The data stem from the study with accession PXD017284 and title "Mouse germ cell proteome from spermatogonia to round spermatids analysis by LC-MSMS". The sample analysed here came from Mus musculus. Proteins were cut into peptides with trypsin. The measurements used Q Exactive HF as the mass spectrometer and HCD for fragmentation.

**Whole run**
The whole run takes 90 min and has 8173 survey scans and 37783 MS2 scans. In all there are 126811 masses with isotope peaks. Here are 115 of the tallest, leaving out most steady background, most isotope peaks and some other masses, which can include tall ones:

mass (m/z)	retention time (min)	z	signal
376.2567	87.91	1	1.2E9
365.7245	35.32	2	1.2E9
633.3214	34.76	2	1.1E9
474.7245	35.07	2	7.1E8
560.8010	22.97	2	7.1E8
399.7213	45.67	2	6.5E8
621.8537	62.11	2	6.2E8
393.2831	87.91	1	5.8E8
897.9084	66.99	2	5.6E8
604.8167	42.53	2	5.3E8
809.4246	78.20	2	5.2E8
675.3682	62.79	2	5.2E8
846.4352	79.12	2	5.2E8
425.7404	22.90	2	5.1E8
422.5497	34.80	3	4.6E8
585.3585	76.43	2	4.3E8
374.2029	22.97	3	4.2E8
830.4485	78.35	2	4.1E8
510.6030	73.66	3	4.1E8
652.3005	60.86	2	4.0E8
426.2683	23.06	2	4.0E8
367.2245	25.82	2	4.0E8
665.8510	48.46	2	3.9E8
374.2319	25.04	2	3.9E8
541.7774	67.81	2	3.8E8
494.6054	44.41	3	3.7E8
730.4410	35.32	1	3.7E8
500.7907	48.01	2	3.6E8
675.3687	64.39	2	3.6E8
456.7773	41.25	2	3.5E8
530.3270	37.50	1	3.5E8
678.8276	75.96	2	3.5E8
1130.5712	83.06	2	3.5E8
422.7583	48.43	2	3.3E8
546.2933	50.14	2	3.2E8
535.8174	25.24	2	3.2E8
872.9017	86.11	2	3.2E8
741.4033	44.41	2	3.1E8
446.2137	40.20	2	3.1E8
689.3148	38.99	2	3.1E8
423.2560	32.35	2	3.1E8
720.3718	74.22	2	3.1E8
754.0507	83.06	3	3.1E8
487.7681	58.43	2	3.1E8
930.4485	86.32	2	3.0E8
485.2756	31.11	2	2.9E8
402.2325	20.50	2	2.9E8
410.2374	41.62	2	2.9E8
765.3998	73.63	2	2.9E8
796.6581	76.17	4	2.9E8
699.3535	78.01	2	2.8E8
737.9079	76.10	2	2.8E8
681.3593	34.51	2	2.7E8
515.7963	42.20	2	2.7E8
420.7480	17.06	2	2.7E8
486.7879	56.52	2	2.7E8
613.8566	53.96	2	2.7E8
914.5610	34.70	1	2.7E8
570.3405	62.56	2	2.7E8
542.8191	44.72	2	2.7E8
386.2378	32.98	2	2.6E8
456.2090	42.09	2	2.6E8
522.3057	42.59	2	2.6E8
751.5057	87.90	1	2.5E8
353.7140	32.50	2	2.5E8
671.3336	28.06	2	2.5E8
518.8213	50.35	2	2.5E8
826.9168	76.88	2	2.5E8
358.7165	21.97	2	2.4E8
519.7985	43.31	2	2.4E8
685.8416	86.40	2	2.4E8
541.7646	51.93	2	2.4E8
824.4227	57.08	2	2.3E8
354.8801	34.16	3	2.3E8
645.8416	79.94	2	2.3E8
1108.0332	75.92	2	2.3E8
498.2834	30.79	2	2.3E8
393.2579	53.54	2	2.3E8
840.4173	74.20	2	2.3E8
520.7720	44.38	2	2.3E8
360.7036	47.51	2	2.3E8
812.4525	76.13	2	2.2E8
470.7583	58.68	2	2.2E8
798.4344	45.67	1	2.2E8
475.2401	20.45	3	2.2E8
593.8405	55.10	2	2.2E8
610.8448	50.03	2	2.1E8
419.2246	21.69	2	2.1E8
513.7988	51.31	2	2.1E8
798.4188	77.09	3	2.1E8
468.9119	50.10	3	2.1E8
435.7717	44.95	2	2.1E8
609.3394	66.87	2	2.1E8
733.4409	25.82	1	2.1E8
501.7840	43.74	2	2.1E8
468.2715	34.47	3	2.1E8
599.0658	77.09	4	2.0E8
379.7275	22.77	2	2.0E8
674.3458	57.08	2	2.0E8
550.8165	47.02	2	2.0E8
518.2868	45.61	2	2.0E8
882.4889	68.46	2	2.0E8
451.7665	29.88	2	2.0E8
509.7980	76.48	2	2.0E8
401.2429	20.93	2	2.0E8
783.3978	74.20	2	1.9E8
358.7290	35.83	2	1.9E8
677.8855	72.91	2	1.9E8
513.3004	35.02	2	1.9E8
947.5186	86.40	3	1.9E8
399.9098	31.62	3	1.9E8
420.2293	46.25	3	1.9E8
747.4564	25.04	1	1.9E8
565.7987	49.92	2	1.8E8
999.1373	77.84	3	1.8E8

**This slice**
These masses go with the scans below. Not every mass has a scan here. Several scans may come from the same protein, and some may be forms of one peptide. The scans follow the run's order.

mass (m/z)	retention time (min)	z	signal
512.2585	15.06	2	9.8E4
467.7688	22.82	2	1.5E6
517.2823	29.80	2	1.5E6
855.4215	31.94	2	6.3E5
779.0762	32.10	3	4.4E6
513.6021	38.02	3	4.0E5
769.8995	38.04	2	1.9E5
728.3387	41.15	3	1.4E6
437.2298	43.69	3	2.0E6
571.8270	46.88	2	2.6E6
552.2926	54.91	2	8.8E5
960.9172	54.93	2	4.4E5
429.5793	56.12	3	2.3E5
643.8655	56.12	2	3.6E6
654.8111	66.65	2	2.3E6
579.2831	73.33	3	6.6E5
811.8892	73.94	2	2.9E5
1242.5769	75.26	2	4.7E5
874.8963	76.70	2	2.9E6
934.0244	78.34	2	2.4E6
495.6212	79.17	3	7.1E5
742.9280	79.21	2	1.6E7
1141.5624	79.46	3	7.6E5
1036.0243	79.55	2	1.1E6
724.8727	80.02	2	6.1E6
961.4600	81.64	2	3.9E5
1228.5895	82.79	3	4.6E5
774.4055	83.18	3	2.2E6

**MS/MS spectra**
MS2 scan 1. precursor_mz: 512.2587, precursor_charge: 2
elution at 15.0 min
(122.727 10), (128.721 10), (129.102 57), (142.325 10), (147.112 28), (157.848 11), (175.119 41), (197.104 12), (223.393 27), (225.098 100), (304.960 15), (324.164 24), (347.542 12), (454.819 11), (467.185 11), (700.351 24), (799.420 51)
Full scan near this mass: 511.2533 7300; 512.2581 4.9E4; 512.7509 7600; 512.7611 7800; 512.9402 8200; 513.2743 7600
Fragment annotation:
y1	175.119
y6	700.351
y7	799.420
b2	225.098
b3	324.164
a2	197.104
Best match: SHVSMAVHR, probability 0.90
Protein: Erythroid differentiation-related factor 1 (Edrf1, Q6GQV7)

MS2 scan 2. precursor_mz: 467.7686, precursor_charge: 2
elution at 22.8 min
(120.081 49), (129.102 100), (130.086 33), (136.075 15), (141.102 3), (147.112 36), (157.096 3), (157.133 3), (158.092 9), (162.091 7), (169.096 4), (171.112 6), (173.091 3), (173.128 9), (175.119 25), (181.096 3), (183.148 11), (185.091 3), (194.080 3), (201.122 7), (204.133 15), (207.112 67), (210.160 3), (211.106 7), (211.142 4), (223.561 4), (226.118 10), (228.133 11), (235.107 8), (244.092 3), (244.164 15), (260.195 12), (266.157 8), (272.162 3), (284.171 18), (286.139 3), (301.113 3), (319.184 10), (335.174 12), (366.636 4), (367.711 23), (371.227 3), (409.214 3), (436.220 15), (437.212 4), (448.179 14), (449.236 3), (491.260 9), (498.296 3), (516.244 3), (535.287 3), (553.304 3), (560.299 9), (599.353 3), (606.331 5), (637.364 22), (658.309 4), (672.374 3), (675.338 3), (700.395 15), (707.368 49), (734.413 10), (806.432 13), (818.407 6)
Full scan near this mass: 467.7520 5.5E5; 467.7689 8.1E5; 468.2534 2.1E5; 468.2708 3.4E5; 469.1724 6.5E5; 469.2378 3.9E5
Fragment annotation:
y1	147.112
y2	260.195
y5	560.299
y6	707.368
y7	806.432
b6	675.338
y1-H2O	129.102
y1-NH3	130.086
y3-H2O	371.227
b2-H2O	210.160
b2-NH3	211.142
b6-NH3	658.309
int. GNE	301.113
int. FGNE	448.179
immonium F	120.081
Best match: KVFGNEIK, probability 0.99
Protein: Nucleolin (Ncl, P09405)

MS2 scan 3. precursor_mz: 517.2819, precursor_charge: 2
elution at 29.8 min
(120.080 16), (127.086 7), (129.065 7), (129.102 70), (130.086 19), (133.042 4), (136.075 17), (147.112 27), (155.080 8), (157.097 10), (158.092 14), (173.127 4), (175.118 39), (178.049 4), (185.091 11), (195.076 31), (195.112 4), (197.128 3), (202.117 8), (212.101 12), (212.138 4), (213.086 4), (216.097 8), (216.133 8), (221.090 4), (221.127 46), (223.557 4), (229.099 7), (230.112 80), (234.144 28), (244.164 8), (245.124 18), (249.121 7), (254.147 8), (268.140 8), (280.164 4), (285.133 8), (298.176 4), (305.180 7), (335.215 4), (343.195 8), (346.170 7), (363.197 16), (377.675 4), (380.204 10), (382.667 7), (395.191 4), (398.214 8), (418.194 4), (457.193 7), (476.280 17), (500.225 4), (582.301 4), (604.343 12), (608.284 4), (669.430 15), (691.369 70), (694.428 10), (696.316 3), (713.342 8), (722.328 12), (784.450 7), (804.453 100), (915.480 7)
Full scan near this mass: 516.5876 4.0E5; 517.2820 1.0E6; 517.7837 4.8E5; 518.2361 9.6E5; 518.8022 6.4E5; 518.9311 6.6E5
Fragment annotation:
y1	175.118
y3	363.197
y4	476.280
y5	604.343
y6	691.369
y7	804.453
b2	230.112
b3	343.195
y1-NH3	158.092
y3-NH3	346.170
y8-NH3	915.480
b2-H2O	212.101
b2-NH3	213.086
a2	202.117
int. SQ	216.097
Best match: TQLSQLSTR, probability 0.99
Protein: Kinesin light chain 3 (Klc3, Q91W40)

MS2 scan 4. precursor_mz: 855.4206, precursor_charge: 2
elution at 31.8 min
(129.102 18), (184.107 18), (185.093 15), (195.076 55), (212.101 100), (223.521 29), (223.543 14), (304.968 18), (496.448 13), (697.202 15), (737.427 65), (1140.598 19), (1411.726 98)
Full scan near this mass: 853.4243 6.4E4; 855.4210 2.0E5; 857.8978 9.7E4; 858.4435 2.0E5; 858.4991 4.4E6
Fragment annotation:
y7	737.427
y12	1140.598
y15	1411.726
b2	212.101
b2-NH3	195.076
a2	184.107
int. PS	185.093
Best match: NPSPSSGASTSPPGPTLR, probability 0.60; something else, probability 0.40
Protein: Uncharacterized protein C15orf39 homolog (Q3TEI4), if the peptide is right

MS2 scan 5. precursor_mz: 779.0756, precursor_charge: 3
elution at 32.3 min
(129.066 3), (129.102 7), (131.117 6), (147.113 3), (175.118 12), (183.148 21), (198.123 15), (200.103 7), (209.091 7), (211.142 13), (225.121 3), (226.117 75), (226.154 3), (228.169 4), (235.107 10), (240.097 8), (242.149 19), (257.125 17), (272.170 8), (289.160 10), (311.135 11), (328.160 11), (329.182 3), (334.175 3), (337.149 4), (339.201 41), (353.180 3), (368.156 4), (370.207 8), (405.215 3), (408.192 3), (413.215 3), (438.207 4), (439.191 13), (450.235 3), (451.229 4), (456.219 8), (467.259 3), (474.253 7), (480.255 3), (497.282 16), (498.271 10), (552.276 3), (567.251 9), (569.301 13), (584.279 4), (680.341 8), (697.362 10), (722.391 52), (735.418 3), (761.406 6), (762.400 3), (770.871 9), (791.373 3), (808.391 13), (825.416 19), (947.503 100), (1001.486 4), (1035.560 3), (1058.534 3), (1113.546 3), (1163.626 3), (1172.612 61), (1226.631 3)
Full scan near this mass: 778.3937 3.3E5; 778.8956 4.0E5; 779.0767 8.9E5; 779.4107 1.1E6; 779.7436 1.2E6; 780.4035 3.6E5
Fragment annotation:
y1	175.118
y2	272.170
y4	497.282
y6	722.391
y8	947.503
y8++	474.253
y10	1172.612
b2	242.149
b3	370.207
b4	498.271
b5	569.301
b6	697.362
b7	825.416
b9	1035.560
y9-NH3	1058.534
b2-NH3	225.121
b3-NH3	353.180
b4-H2O	480.255
b5-NH3	552.276
b6-NH3	680.341
b7-NH3	808.391
int. PL-CO	183.148
int. QP-CO	198.123
int. QA	200.103
int. PL	211.142
int. QP	226.117
int. QQ	257.125
int. QQA	328.160
int. QPL	339.201
int. QPQP	451.229
int. QQQA	456.219
int. QQPL	467.259
Best match: LQQQAQQPLQPQPQPQPQPR, probability 0.99
Protein: a variant or close relative of Integrator complex subunit 7 (Ints7, Q7TQK1)

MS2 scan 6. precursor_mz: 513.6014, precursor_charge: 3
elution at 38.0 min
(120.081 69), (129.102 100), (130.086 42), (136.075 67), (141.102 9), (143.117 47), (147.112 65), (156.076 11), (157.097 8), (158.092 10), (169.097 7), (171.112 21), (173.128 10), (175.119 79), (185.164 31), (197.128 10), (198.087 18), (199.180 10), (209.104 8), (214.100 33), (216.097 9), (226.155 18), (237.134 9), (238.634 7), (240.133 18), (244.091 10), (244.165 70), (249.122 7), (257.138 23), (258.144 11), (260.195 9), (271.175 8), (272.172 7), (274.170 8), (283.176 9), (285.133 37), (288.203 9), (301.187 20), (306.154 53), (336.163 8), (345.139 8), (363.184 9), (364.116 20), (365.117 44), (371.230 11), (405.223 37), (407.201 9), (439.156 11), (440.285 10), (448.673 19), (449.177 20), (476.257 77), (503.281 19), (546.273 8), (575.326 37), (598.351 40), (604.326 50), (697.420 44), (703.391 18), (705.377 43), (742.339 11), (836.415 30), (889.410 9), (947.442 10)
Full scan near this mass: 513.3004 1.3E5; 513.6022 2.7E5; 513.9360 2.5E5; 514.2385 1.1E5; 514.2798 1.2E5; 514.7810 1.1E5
Fragment annotation:
y1	147.112
y2	260.195
y4	503.281
y5	604.326
y6	705.377
y7	836.415
b2	169.097
b3	306.154
b4	405.223
b5	476.257
b5++	238.634
b6	575.326
b7	703.391
y1-H2O	129.102
y1-NH3	130.086
y3-NH3	371.230
y8-NH3	947.442
a2	141.102
int. TDQ	345.139
Best match: PAHVAVQMTTDQLK, probability 0.99
Protein: Helicase-like transcription factor (Hltf, Q6PCN7)

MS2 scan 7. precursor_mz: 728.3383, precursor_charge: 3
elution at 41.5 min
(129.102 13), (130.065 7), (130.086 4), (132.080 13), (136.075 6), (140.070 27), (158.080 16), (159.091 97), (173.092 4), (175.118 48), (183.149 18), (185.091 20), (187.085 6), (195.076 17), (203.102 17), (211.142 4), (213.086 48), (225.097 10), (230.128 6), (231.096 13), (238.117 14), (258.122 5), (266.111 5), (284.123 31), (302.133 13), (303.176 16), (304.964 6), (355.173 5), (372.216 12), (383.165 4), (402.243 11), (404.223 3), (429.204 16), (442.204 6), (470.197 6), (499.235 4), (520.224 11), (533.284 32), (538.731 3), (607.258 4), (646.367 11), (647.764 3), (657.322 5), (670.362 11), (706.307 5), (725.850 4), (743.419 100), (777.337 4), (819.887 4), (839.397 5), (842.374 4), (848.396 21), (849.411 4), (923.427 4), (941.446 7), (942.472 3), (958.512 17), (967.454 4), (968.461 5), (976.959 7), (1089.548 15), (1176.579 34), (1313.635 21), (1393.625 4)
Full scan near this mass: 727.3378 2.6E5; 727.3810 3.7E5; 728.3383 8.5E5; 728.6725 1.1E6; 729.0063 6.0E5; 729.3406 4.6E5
Fragment annotation:
y1	175.118
y2	303.176
y3	402.243
y4	533.284
y5	646.367
y6	743.419
y6++	372.216
y8	958.512
y9	1089.548
y10	1176.579
y11	1313.635
y11++	657.322
y12++	725.850
y14++	819.887
y15++	848.396
y16++	941.446
y17++	976.959
b2	231.096
b3	302.133
y15-H2O++	839.397
b2-H2O	213.086
b3-H2O	284.123
b4-H2O	470.197
b10-H2O++	538.731
b12-H2O++	647.764
a2	203.102
int. TA	173.092
int. PI-CO	183.149
int. PI	211.142
int. SH	225.097
int. AW-CO	230.128
int. AW	258.122
int. GTSH	383.165
immonium W	159.091
Best match: ETAWGTSHHSMSQPIMVQR, probability 0.99
Protein: Pumilio homolog 2 (Pum2, Q80U58)

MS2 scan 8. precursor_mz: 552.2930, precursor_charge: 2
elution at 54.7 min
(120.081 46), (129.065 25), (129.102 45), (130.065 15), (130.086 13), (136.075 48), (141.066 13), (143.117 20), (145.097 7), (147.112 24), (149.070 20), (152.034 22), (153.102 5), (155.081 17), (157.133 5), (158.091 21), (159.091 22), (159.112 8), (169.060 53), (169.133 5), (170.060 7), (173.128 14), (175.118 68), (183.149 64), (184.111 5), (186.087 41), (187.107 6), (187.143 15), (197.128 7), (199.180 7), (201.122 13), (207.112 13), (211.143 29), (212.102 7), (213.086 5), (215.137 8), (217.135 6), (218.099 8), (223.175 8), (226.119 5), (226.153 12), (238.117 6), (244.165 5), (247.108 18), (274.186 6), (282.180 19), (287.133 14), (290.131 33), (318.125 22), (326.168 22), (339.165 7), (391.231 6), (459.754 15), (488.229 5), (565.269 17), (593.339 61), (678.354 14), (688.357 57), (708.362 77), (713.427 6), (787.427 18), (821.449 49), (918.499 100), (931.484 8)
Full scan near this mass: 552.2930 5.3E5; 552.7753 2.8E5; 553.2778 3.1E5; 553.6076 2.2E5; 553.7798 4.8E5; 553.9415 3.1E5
Fragment annotation:
y1	175.118
y5	593.339
y6	708.362
y7	821.449
y8	918.499
y8++	459.754
b2	186.087
b2-NH3	169.060
a2	158.091
int. PLD	326.168
immonium F	120.081
Best match: GQPLDGTFLR, probability 0.99
Protein: Uncharacterized protein C15orf39 homolog (Q3TEI4)

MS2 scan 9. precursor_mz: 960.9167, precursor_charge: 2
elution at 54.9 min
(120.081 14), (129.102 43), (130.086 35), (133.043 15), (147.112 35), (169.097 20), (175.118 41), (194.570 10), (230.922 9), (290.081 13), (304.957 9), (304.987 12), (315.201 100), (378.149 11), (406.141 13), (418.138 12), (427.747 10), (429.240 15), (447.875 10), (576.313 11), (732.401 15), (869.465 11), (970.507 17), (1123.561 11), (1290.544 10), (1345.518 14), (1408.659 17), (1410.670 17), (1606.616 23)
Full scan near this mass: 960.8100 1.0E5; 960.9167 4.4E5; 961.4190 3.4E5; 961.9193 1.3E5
Fragment annotation:
y1	147.112
y3	315.201
y4	429.240
y5	576.313
y7	732.401
y8	869.465
y9	970.507
b3	406.141
b11	1345.518
b13	1606.616
y1-H2O	129.102
y1-NH3	130.086
a3	378.149
int. PA	169.097
int. C[Carbamidomethyl]E	290.081
int. C[Carbamidomethyl]EQ	418.138
immonium F	120.081
immonium C(cam)	133.043
Best match: C[Pyro-carbamidomethyl]YVC[Carbamidomethyl]EQQTHGVFNPAK, probability 0.70; something else, probability 0.30
Protein: RING finger protein 113A (Rnf113a2, Q9D7A3), if the peptide is right

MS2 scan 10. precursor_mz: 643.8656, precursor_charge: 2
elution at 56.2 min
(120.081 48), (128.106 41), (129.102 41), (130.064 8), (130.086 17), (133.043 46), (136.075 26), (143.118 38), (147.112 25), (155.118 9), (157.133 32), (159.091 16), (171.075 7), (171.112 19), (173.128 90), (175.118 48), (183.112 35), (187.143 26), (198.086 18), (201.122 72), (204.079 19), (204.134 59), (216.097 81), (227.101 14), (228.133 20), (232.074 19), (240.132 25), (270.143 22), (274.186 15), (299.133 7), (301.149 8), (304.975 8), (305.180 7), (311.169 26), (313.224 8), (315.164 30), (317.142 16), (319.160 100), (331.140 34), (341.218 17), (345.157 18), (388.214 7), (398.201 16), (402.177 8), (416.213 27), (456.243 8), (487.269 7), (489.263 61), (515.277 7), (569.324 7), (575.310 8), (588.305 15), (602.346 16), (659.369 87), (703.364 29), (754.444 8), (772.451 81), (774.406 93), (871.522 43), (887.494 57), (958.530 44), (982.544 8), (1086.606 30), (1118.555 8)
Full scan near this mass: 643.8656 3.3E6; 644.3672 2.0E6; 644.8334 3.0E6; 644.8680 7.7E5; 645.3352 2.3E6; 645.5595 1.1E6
Fragment annotation:
y1	147.112
y2	204.134
y3	319.160
y5	489.263
y6	602.346
y7	659.369
y8	772.451
y9	871.522
y11	1086.606
b2	201.122
b4	416.213
b5	515.277
y1-H2O	129.102
y1-NH3	130.086
y3-H2O	301.149
y10-NH3	982.544
b2-H2O	183.112
b3-H2O	270.143
b4-H2O	398.201
a2	173.128
a4	388.214
int. LG-CO	143.118
int. LG	171.112
int. SQ-H2O	198.086
int. SQ	216.097
int. QV	228.133
int. TSQ-H2O	299.133
int. SQV	315.164
int. TSQ	317.142
int. QVL	341.218
Best match: VTSQVLGLGIN[Deamidated]GK, probability 0.99
Protein: MAP kinase-activated protein kinase 2 (Mapkapk2, P49138)

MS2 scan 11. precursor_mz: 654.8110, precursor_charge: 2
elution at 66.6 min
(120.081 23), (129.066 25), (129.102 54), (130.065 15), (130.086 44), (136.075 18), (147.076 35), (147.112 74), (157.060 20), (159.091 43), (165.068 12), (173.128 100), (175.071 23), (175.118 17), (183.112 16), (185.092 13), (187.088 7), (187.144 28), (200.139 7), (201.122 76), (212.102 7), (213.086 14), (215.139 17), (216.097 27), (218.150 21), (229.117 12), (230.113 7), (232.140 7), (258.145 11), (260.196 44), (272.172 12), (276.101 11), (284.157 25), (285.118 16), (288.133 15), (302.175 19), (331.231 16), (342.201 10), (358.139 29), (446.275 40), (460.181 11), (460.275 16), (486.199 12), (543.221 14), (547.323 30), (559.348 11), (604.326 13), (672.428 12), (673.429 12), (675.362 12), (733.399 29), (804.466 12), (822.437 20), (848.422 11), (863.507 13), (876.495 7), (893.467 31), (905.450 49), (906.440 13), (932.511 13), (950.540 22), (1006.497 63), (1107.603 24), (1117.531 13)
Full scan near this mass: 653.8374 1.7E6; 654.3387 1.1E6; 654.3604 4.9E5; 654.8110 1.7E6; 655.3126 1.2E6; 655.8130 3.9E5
Fragment annotation:
y1	147.112
y2	260.196
y3	446.275
y4	547.323
y5	733.399
y6	848.422
y7	905.450
y8	1006.497
b2	175.071
y1-H2O	129.102
y1-NH3	130.086
y9-NH3	1117.531
b2-H2O	157.060
b3-H2O	285.118
a2	147.076
int. TGDW	460.181
immonium W	159.091
Best match: SSQTGDWTWLK, probability 0.99
Protein: Erythroid differentiation-related factor 1 (Edrf1, Q6GQV7)

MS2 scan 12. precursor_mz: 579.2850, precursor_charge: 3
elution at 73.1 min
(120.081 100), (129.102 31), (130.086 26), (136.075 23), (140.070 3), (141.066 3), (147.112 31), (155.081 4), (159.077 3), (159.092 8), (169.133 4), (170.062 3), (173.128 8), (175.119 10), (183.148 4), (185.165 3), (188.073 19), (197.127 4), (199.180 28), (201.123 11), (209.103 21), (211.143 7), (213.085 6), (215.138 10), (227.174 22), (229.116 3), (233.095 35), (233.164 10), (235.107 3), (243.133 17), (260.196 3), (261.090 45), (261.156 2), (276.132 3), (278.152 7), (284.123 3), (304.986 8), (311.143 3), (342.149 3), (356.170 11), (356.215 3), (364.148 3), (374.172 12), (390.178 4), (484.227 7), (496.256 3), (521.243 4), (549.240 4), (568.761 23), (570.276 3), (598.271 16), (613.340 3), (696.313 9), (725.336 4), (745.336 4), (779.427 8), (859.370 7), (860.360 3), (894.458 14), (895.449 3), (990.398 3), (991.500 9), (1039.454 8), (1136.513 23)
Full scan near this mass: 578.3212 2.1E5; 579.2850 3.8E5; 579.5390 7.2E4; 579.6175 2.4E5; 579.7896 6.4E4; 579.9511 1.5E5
Fragment annotation:
y1	147.112
y2	278.152
y5	725.336
y8	1039.454
y9	1136.513
y9++	568.761
b2	261.090
b3	374.172
y1-H2O	129.102
y1-NH3	130.086
a2	233.095
int. PG	155.081
int. IP-CO	183.148
int. LI-CO	199.180
int. IP	211.143
int. EL-CO	215.138
int. LI	227.174
int. EL	243.133
int. PGE	284.123
int. ELI	356.215
int. PGEQH	549.240
immonium F	120.081
immonium Y	136.075
Best match: MELIIPGEQHFYMK, probability 0.99
Protein: Pleckstrin homology domain-containing family A member 3 (Plekha3, Q9ERS4)

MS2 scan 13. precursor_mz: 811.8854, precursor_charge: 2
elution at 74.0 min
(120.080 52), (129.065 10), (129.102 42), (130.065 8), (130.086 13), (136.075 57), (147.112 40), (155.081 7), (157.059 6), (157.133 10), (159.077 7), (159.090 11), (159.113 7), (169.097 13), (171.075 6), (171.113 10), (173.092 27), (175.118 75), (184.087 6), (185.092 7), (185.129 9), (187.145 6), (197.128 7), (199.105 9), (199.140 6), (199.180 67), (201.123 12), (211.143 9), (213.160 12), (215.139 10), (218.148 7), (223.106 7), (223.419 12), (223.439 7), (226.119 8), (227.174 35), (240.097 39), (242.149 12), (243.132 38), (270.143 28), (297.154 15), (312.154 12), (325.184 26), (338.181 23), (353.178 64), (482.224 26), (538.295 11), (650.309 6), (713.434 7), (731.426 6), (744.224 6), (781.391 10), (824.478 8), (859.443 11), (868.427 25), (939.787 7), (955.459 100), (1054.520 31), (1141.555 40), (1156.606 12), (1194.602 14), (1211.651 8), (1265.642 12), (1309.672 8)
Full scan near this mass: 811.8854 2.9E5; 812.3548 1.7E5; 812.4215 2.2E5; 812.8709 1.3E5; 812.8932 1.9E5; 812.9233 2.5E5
Fragment annotation:
y1	175.118
y2	338.181
y4	538.295
y6	781.391
y7	868.427
y8	955.459
y9	1054.520
y10	1141.555
b2	240.097
b3	353.178
b4	482.224
b6-H2O	650.309
a3	325.184
int. TV	201.123
int. LE-CO	215.139
int. QL	242.149
int. LE	243.132
immonium Y	136.075
immonium W	159.090
Best match: [Gln->pyro-Glu]-QQLESVSSGWTVYR, probability 0.99
Protein: Integrator complex subunit 7 (Ints7, Q7TQK1)

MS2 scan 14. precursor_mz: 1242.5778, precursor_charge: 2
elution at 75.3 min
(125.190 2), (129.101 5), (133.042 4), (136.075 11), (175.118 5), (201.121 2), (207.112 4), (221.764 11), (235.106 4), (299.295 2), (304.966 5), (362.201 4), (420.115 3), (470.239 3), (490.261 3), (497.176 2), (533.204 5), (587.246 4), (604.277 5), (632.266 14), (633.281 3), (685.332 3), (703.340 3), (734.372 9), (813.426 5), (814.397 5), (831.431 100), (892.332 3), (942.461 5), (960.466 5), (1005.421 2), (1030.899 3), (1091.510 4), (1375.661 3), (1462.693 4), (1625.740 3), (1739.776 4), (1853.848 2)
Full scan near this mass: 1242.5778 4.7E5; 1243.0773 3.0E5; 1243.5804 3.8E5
Fragment annotation:
y3	362.201
y4	490.261
y6	734.372
y7	831.431
y8	960.466
y9	1091.510
y12	1375.661
y13	1462.693
y14	1625.740
y15	1739.776
b5	533.204
b6	632.266
y1-H2O	129.101
y7-H2O	813.426
y7-NH3	814.397
y8-H2O	942.461
b9-NH3	1005.421
int. GC[Carbamidomethyl]SD	420.115
int. PPFQ	470.239
immonium C(cam)	133.042
immonium Y	136.075
Best match: LGC[Carbamidomethyl]SDVINYSGNLMEPPFQSQK, probability 0.99
Protein: Thioredoxin domain-containing protein 9 (Txndc9, Q9CQ79)

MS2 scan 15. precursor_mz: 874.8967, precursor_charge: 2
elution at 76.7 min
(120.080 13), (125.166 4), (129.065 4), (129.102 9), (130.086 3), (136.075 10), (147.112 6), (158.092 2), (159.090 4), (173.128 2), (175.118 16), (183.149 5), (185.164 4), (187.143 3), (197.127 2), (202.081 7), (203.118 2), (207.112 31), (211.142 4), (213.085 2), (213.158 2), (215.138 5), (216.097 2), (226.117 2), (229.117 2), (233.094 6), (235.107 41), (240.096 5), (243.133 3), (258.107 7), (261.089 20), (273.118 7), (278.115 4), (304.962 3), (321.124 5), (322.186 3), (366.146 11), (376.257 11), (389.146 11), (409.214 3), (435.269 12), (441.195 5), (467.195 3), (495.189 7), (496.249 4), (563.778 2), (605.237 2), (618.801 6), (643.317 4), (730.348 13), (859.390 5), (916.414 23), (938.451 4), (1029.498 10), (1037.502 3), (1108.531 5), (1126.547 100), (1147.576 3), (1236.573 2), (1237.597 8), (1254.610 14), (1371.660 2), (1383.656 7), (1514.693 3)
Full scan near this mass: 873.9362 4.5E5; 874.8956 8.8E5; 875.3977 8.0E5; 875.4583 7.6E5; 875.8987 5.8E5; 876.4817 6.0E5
Fragment annotation:
y1	175.118
y2	322.186
y3	409.214
y4	496.249
y5	643.317
y6	730.348
y7	859.390
y8	916.414
y9	1029.498
y10	1126.547
y10++	563.778
y11	1254.610
y12	1383.656
y13	1514.693
b2	235.107
b3	366.146
b4	495.189
y1-NH3	158.092
y10-H2O	1108.531
y11-H2O++	618.801
b5-H2O	605.237
a2	207.112
a4	467.195
int. PL-CO	183.149
int. PL	211.142
int. QP	226.117
int. ME-CO	233.094
int. EQ-H2O	240.096
int. EQ	258.107
int. ME	261.089
int. MEQ	389.146
immonium F	120.080
Best match: SFMEQPLGESFSSFR, probability 0.99
Protein: S-phase kinase-associated protein 2 (Skp2, Q9Z0Z3)

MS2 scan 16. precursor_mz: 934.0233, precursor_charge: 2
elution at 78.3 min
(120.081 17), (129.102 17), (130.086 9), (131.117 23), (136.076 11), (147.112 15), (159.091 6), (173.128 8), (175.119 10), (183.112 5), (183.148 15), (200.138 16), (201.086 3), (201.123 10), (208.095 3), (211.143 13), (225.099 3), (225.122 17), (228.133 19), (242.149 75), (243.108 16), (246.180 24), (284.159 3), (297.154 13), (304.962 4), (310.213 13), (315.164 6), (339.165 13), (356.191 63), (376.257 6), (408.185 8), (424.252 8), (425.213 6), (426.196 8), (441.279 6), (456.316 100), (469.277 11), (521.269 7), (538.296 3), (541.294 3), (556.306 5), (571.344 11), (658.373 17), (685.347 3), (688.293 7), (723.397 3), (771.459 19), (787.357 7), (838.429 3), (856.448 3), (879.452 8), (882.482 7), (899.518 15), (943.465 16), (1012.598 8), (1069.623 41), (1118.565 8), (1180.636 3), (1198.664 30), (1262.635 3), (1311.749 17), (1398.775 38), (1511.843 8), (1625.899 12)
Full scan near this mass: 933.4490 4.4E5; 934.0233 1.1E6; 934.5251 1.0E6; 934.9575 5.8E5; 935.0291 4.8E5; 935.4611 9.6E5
Fragment annotation:
y1	147.112
y2	246.180
y4	456.316
y5	571.344
y6	658.373
y7	771.459
y8	899.518
y9	1012.598
y10	1069.623
y11	1198.664
y12	1311.749
y13	1398.775
y14	1511.843
y15	1625.899
b2	242.149
b3	356.191
b4	469.277
b5	556.306
y1-H2O	129.102
y1-NH3	130.086
y8-NH3	882.482
b2-NH3	225.122
b3-NH3	339.165
b5-H2O	538.296
b8-NH3	838.429
a4	441.279
int. LS-CO	173.128
int. LS-H2O	183.112
int. PI-CO	183.148
int. NL-CO	200.138
int. LS	201.123
int. PI	211.143
int. NL	228.133
int. QN	243.108
int. NLS-H2O	297.154
int. PIV	310.213
int. NLS	315.164
Best match: LQNLSLEGLQLSDPIVK, probability 0.99
Protein: S-phase kinase-associated protein 2 (Skp2, Q9Z0Z3)

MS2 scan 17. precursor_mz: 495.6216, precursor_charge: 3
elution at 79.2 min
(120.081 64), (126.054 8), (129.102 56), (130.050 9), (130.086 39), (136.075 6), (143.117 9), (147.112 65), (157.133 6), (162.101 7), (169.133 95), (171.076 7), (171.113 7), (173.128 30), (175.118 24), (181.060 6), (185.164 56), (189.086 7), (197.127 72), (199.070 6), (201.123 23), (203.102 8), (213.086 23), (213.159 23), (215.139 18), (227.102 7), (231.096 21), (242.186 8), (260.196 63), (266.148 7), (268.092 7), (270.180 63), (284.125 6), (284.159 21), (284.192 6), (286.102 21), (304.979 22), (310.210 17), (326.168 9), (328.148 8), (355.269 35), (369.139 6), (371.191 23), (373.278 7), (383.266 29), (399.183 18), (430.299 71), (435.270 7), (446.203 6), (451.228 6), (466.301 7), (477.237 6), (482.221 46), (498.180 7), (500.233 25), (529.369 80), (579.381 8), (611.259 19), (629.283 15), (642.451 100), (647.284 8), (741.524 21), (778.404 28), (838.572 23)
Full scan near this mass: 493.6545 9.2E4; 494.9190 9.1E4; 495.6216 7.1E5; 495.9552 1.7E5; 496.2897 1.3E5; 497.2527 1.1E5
Fragment annotation:
y1	147.112
y2	260.196
y3	373.278
y4	430.299
y5	529.369
y6	642.451
y7	741.524
y8	838.572
b6	647.284
y1-H2O	129.102
y1-NH3	130.086
y2-H2O	242.186
y3-H2O	355.269
b2-H2O	199.070
b3-H2O	286.102
b4-H2O	399.183
b5-H2O	500.233
a2	189.086
int. IVG	270.180
int. PVI	310.210
int. EPV	326.168
int. TEP	328.148
int. IVGL	383.266
int. PVIVG	466.301
int. PVIVGL	579.381
Best match: ESSLTEPVIVGLLK, probability 0.99
Protein: Serine/threonine-protein phosphatase 2A 56 kDa regulatory subunit (Ppp2r5d, Q7TNL5)

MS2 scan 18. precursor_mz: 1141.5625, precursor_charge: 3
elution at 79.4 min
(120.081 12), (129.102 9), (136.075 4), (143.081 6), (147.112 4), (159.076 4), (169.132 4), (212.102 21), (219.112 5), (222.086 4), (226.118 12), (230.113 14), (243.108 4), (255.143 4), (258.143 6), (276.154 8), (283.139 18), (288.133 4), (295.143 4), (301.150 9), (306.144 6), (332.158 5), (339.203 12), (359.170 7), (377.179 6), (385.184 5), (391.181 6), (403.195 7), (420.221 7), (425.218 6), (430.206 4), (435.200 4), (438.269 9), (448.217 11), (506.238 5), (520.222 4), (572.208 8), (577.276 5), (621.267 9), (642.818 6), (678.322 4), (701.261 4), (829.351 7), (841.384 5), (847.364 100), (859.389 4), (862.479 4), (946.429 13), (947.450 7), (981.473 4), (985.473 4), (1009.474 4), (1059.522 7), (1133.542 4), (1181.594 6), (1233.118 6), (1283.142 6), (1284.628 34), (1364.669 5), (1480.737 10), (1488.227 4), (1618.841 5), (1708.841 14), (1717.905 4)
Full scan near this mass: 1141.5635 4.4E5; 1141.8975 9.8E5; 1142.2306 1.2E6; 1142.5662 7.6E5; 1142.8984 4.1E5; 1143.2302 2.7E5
Fragment annotation:
y1	147.112
y2	276.154
y3	391.181
y4	520.222
y5	621.267
y7	847.364
y8	946.429
y9	1059.522
y11	1284.628
y11++	642.818
y13	1480.737
y15	1708.841
y22++	1233.118
y26++	1488.227
b2	143.081
b3	230.113
b4	301.150
b5	448.217
b8	859.389
y1-H2O	129.102
y2-H2O	258.143
y7-H2O	829.351
b3-H2O	212.102
b4-H2O	283.139
b5-H2O	430.206
b6-H2O	577.276
b7-H2O	678.322
b8-H2O	841.384
a5	420.221
int. AS	159.076
int. AF	219.112
int. PQ	226.118
int. NQ	243.108
int. SAF-H2O	288.133
int. FF	295.143
int. SAF	306.144
int. PQL	339.203
int. ASAF	377.179
int. PMPV	425.218
int. VPQL	438.269
int. PETEDE	701.261
immonium F	120.081
immonium Y	136.075
Best match: AASAFFTYVSLNQEGKPMPVPQLVPETEDEK, probability 0.99
Protein: Cytosolic acyl coenzyme A thioester hydrolase (Acot7, Q91V12)

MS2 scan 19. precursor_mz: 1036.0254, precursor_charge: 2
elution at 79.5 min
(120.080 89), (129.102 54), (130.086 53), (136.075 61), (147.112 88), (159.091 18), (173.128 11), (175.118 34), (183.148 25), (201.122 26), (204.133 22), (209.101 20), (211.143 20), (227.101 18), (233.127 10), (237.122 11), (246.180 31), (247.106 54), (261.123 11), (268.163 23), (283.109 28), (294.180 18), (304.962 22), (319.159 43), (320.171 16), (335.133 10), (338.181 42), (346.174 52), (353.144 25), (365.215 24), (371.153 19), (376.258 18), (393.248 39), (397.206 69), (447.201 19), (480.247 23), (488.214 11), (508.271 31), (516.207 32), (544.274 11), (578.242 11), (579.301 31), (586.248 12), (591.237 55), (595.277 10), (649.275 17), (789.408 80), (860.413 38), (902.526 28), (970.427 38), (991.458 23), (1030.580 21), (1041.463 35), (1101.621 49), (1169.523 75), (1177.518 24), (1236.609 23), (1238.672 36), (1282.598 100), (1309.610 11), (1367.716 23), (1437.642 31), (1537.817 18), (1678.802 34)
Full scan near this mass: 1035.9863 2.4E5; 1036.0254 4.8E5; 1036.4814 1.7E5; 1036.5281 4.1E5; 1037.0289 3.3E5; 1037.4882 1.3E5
Fragment annotation:
y1	147.112
y2	246.180
y3	393.248
y4	508.271
y5	579.301
y8	902.526
y9	1030.580
y10	1101.621
y11	1238.672
y12	1367.716
y14	1537.817
b4	371.153
b6	591.237
b9	970.427
b10	1041.463
b11	1169.523
b12	1282.598
b16	1678.802
y1-H2O	129.102
y1-NH3	130.086
b4-H2O	353.144
b5-H2O	516.207
int. LP-CO	183.148
int. HA	209.101
int. LP	211.143
int. PLAD	397.206
int. PLADF	544.274
immonium F	120.080
immonium Y	136.075
Best match: [Gln->pyro-Glu]-QATSYGIEHAQLPLADFVK, probability 0.99
Protein: tRNA methyltransferase 10 homolog A (Trmt10a, Q8C1Z8)

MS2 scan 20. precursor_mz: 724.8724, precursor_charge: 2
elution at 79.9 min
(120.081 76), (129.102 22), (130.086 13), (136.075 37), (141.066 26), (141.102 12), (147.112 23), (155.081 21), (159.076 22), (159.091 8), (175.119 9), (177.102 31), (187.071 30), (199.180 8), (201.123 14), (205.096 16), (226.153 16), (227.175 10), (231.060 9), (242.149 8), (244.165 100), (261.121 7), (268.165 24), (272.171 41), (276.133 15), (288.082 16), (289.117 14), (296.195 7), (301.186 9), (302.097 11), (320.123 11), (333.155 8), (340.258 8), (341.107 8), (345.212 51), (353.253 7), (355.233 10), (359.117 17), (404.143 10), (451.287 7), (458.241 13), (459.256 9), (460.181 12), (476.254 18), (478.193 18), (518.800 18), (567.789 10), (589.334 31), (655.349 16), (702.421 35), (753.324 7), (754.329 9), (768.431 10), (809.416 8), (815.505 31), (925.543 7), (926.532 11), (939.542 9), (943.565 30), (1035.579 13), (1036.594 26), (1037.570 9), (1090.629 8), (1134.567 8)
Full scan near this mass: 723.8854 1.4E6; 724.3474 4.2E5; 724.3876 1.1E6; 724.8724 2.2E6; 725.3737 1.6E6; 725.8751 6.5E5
Fragment annotation:
y1	147.112
y2	244.165
y3	345.212
y4	476.254
y5	589.334
y6	702.421
y7	815.505
y8	943.565
y9	1090.629
b2	187.071
b3	302.097
b4	359.117
y1-H2O	129.102
y1-NH3	130.086
y2-H2O	226.153
y4-H2O	458.241
y8-H2O	925.543
y8-NH3	926.532
b4-H2O	341.107
a2	159.076
int. GF-CO	177.102
int. LL-CO	199.180
int. GF	205.096
int. LL	227.175
int. DD	231.060
int. QL	242.149
int. FQ	276.133
int. DDG	288.082
int. DGF	320.123
int. GFQ	333.155
int. LLL	340.258
int. QLL	355.233
immonium F	120.081
Best match: ADDGFQLLLMTPK, probability 0.99
Protein: Nucleolar protein 6 (Nol6, Q8R5K4)

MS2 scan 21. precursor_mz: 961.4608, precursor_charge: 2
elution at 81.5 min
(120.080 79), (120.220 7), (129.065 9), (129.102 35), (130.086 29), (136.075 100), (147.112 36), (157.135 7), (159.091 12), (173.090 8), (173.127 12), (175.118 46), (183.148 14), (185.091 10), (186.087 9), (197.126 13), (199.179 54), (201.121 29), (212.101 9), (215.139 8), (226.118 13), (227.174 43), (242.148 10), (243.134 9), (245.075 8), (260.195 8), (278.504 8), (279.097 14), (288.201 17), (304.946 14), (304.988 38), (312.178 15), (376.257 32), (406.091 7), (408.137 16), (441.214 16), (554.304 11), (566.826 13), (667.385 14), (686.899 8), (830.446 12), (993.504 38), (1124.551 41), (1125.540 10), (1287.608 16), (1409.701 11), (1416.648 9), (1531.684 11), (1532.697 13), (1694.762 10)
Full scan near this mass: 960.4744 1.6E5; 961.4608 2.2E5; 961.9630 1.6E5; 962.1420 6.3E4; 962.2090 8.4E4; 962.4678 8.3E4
Fragment annotation:
y1	175.118
y2	312.178
y3	441.214
y4	554.304
y5	667.385
y6	830.446
y7	993.504
y8	1124.551
y9	1287.608
y10	1416.648
y11	1531.684
y12	1694.762
b2	227.174
a2	199.179
int. IE-CO	215.139
int. IE	243.134
int. DE	245.075
int. YD	279.097
int. YDE	408.137
immonium Y	136.075
y11 M+1	1532.697
Best match: LLYDEYMYYLIEHR selected as M+1, probability 0.99
Protein: MHC class II regulatory factor RFX1 (Rfx1, P48377)

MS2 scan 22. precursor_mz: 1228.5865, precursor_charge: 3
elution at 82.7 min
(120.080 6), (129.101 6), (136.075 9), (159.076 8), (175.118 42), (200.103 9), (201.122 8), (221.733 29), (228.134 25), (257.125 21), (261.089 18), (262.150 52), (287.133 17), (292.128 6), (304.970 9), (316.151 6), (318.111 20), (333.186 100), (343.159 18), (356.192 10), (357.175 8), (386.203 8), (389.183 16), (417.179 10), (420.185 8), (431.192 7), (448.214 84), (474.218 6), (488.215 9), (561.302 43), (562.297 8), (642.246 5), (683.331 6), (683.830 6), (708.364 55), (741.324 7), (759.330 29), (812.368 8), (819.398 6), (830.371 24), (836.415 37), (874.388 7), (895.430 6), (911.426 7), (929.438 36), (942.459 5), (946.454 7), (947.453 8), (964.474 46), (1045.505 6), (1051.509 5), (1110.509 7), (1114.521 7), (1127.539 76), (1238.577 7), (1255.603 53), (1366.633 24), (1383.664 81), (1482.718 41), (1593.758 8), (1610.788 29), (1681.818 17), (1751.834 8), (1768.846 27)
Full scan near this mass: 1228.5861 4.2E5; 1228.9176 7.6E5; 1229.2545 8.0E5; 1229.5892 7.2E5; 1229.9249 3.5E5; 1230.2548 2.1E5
Fragment annotation:
y1	175.118
y2	262.150
y3	333.186
y4	448.214
y5	561.302
y6	708.364
y7	836.415
y8	964.474
y9	1127.539
y10	1255.603
y11	1383.664
y12	1482.718
y13	1610.788
y14	1681.818
y15	1768.846
b2	261.089
b3	318.111
b4	417.179
b5	488.215
b8	759.330
b9	830.371
b10	929.438
b12	1114.521
y4-NH3	431.192
y7-NH3	819.398
y8-NH3	947.453
y9-NH3	1110.509
y10-NH3	1238.577
y11-NH3	1366.633
y11-H2O++	683.331
y11-NH3++	683.830
y13-NH3	1593.758
y15-NH3	1751.834
b7-H2O	642.246
b8-H2O	741.324
b9-H2O	812.368
b10-H2O	911.426
a4	389.183
int. TG	159.076
int. AQ	200.103
int. LS	201.122
int. QV	228.134
int. QQ	257.125
int. SAQ	287.133
int. QY	292.128
int. LSD	316.151
int. GVAN[Deamidated]	343.159
int. QVQ	356.192
int. EGVA	357.175
int. SAQV	386.203
int. QQY	420.185
immonium F	120.080
immonium Y	136.075
Best match: MEGVAN[Deamidated]GVAVGQQSTGLSDISAQVQQYQQFLDASR, probability 0.95
Protein: MHC class II regulatory factor RFX1 (Rfx1, P48377)

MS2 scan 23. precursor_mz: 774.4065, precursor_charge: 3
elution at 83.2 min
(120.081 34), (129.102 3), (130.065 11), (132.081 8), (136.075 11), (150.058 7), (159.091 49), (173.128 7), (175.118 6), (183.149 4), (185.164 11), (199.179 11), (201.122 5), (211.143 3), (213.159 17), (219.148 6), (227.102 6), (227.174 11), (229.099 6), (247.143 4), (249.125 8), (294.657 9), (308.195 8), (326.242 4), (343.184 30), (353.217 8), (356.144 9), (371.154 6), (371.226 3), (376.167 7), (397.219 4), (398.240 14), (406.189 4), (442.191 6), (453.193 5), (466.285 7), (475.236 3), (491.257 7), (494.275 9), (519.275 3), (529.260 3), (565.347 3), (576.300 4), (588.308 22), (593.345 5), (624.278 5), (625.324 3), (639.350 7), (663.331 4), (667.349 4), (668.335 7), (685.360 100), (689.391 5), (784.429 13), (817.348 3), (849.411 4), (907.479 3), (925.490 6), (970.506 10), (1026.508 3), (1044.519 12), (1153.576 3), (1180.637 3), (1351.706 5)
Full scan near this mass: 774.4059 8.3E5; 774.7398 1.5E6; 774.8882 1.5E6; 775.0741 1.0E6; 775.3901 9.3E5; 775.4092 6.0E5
Fragment annotation:
y1	175.118
y5	491.257
y6	588.308
y6++	294.657
y7	685.360
y7++	343.184
y8	784.429
y9	970.506
y11	1180.637
y12++	639.350
b2	227.174
b6	689.391
b9	1044.519
b12	1351.706
y7-H2O	667.349
y7-NH3	668.335
b9-H2O	1026.508
a2	199.179
int. LS-CO	173.128
int. PL-CO	183.149
int. LS	201.122
int. PL	211.143
int. PE	227.102
int. PPL	308.195
int. PEE	356.144
int. PLW	397.219
int. PEEP	453.193
int. PPLW	494.275
int. PPLWV	593.345
int. PEEPPL	663.331
immonium F	120.081
immonium W	159.091
Best match: LLLSDFPEEPPLWVPPSGTAR, probability 0.99
Protein: Uncharacterized protein C9orf40 homolog (Q8VCE4)

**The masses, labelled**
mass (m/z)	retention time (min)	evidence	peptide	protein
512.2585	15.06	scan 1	SHVSMAVHR	Edrf1
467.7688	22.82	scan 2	KVFGNEIK	Ncl
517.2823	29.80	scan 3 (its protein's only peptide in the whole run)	TQLSQLSTR	Klc3 (rests on one peptide)
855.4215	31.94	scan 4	NPSPSSGASTSPPGPTLR (uncertain)	Uncharacterized protein C15orf39 homolog (Q3TEI4), if the peptide is right
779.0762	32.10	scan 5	LQQQAQQPLQPQPQPQPQPR	a variant or close relative of Ints7
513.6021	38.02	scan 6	PAHVAVQMTTDQLK	Hltf
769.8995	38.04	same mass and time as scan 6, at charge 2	PAHVAVQMTTDQLK	Hltf
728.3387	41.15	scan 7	ETAWGTSHHSMSQPIMVQR	Pum2
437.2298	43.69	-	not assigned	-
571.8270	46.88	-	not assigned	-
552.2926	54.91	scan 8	GQPLDGTFLR	Uncharacterized protein C15orf39 homolog (Q3TEI4)
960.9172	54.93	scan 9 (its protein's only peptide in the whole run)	C[Pyro-carbamidomethyl]YVC[Carbamidomethyl]EQQTHGVFNPAK (uncertain)	Rnf113a2, if the peptide is right (rests on one peptide)
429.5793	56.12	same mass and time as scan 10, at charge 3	VTSQVLGLGIN[Deamidated]GK	Mapkapk2
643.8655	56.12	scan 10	VTSQVLGLGIN[Deamidated]GK	Mapkapk2
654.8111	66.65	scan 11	SSQTGDWTWLK	Edrf1
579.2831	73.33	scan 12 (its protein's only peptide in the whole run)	MELIIPGEQHFYMK	Plekha3 (rests on one peptide)
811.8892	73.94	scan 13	[Gln->pyro-Glu]-QQLESVSSGWTVYR	Ints7
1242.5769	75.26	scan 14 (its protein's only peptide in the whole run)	LGC[Carbamidomethyl]SDVINYSGNLMEPPFQSQK	Txndc9 (rests on one peptide)
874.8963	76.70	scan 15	SFMEQPLGESFSSFR	Skp2
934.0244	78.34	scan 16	LQNLSLEGLQLSDPIVK	Skp2
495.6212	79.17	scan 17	ESSLTEPVIVGLLK	Ppp2r5d
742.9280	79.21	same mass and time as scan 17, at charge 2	ESSLTEPVIVGLLK	Ppp2r5d
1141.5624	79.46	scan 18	AASAFFTYVSLNQEGKPMPVPQLVPETEDEK	Acot7
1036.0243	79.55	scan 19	[Gln->pyro-Glu]-QATSYGIEHAQLPLADFVK	Trmt10a
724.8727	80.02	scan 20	ADDGFQLLLMTPK	Nol6
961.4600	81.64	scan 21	LLYDEYMYYLIEHR selected as M+1	Rfx1
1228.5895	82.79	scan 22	MEGVAN[Deamidated]GVAVGQQSTGLSDISAQVQQYQQFLDASR	Rfx1
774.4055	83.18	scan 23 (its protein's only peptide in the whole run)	LLLSDFPEEPPLWVPPSGTAR	Uncharacterized protein C9orf40 homolog (Q8VCE4) (rests on one peptide)

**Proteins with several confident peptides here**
- Scans 1 and 11: 2 peptides of Erythroid differentiation-related factor 1 (Edrf1, Q6GQV7). These scans cover residues 141-149 and 168-178 of its 1239 residues.
- Scans 5 and 13: 2 peptides of Integrator complex subunit 7 (Ints7, Q7TQK1) or of its close relatives.
- Scans 15 and 16: 2 peptides of S-phase kinase-associated protein 2 (Skp2, Q9Z0Z3). These scans cover residues 168-182 and 208-224 of its 424 residues.
- Scans 21 and 22: 2 peptides of MHC class II regulatory factor RFX1 (Rfx1, P48377). These scans cover residues 531-565 and 864-877 of its 963 residues.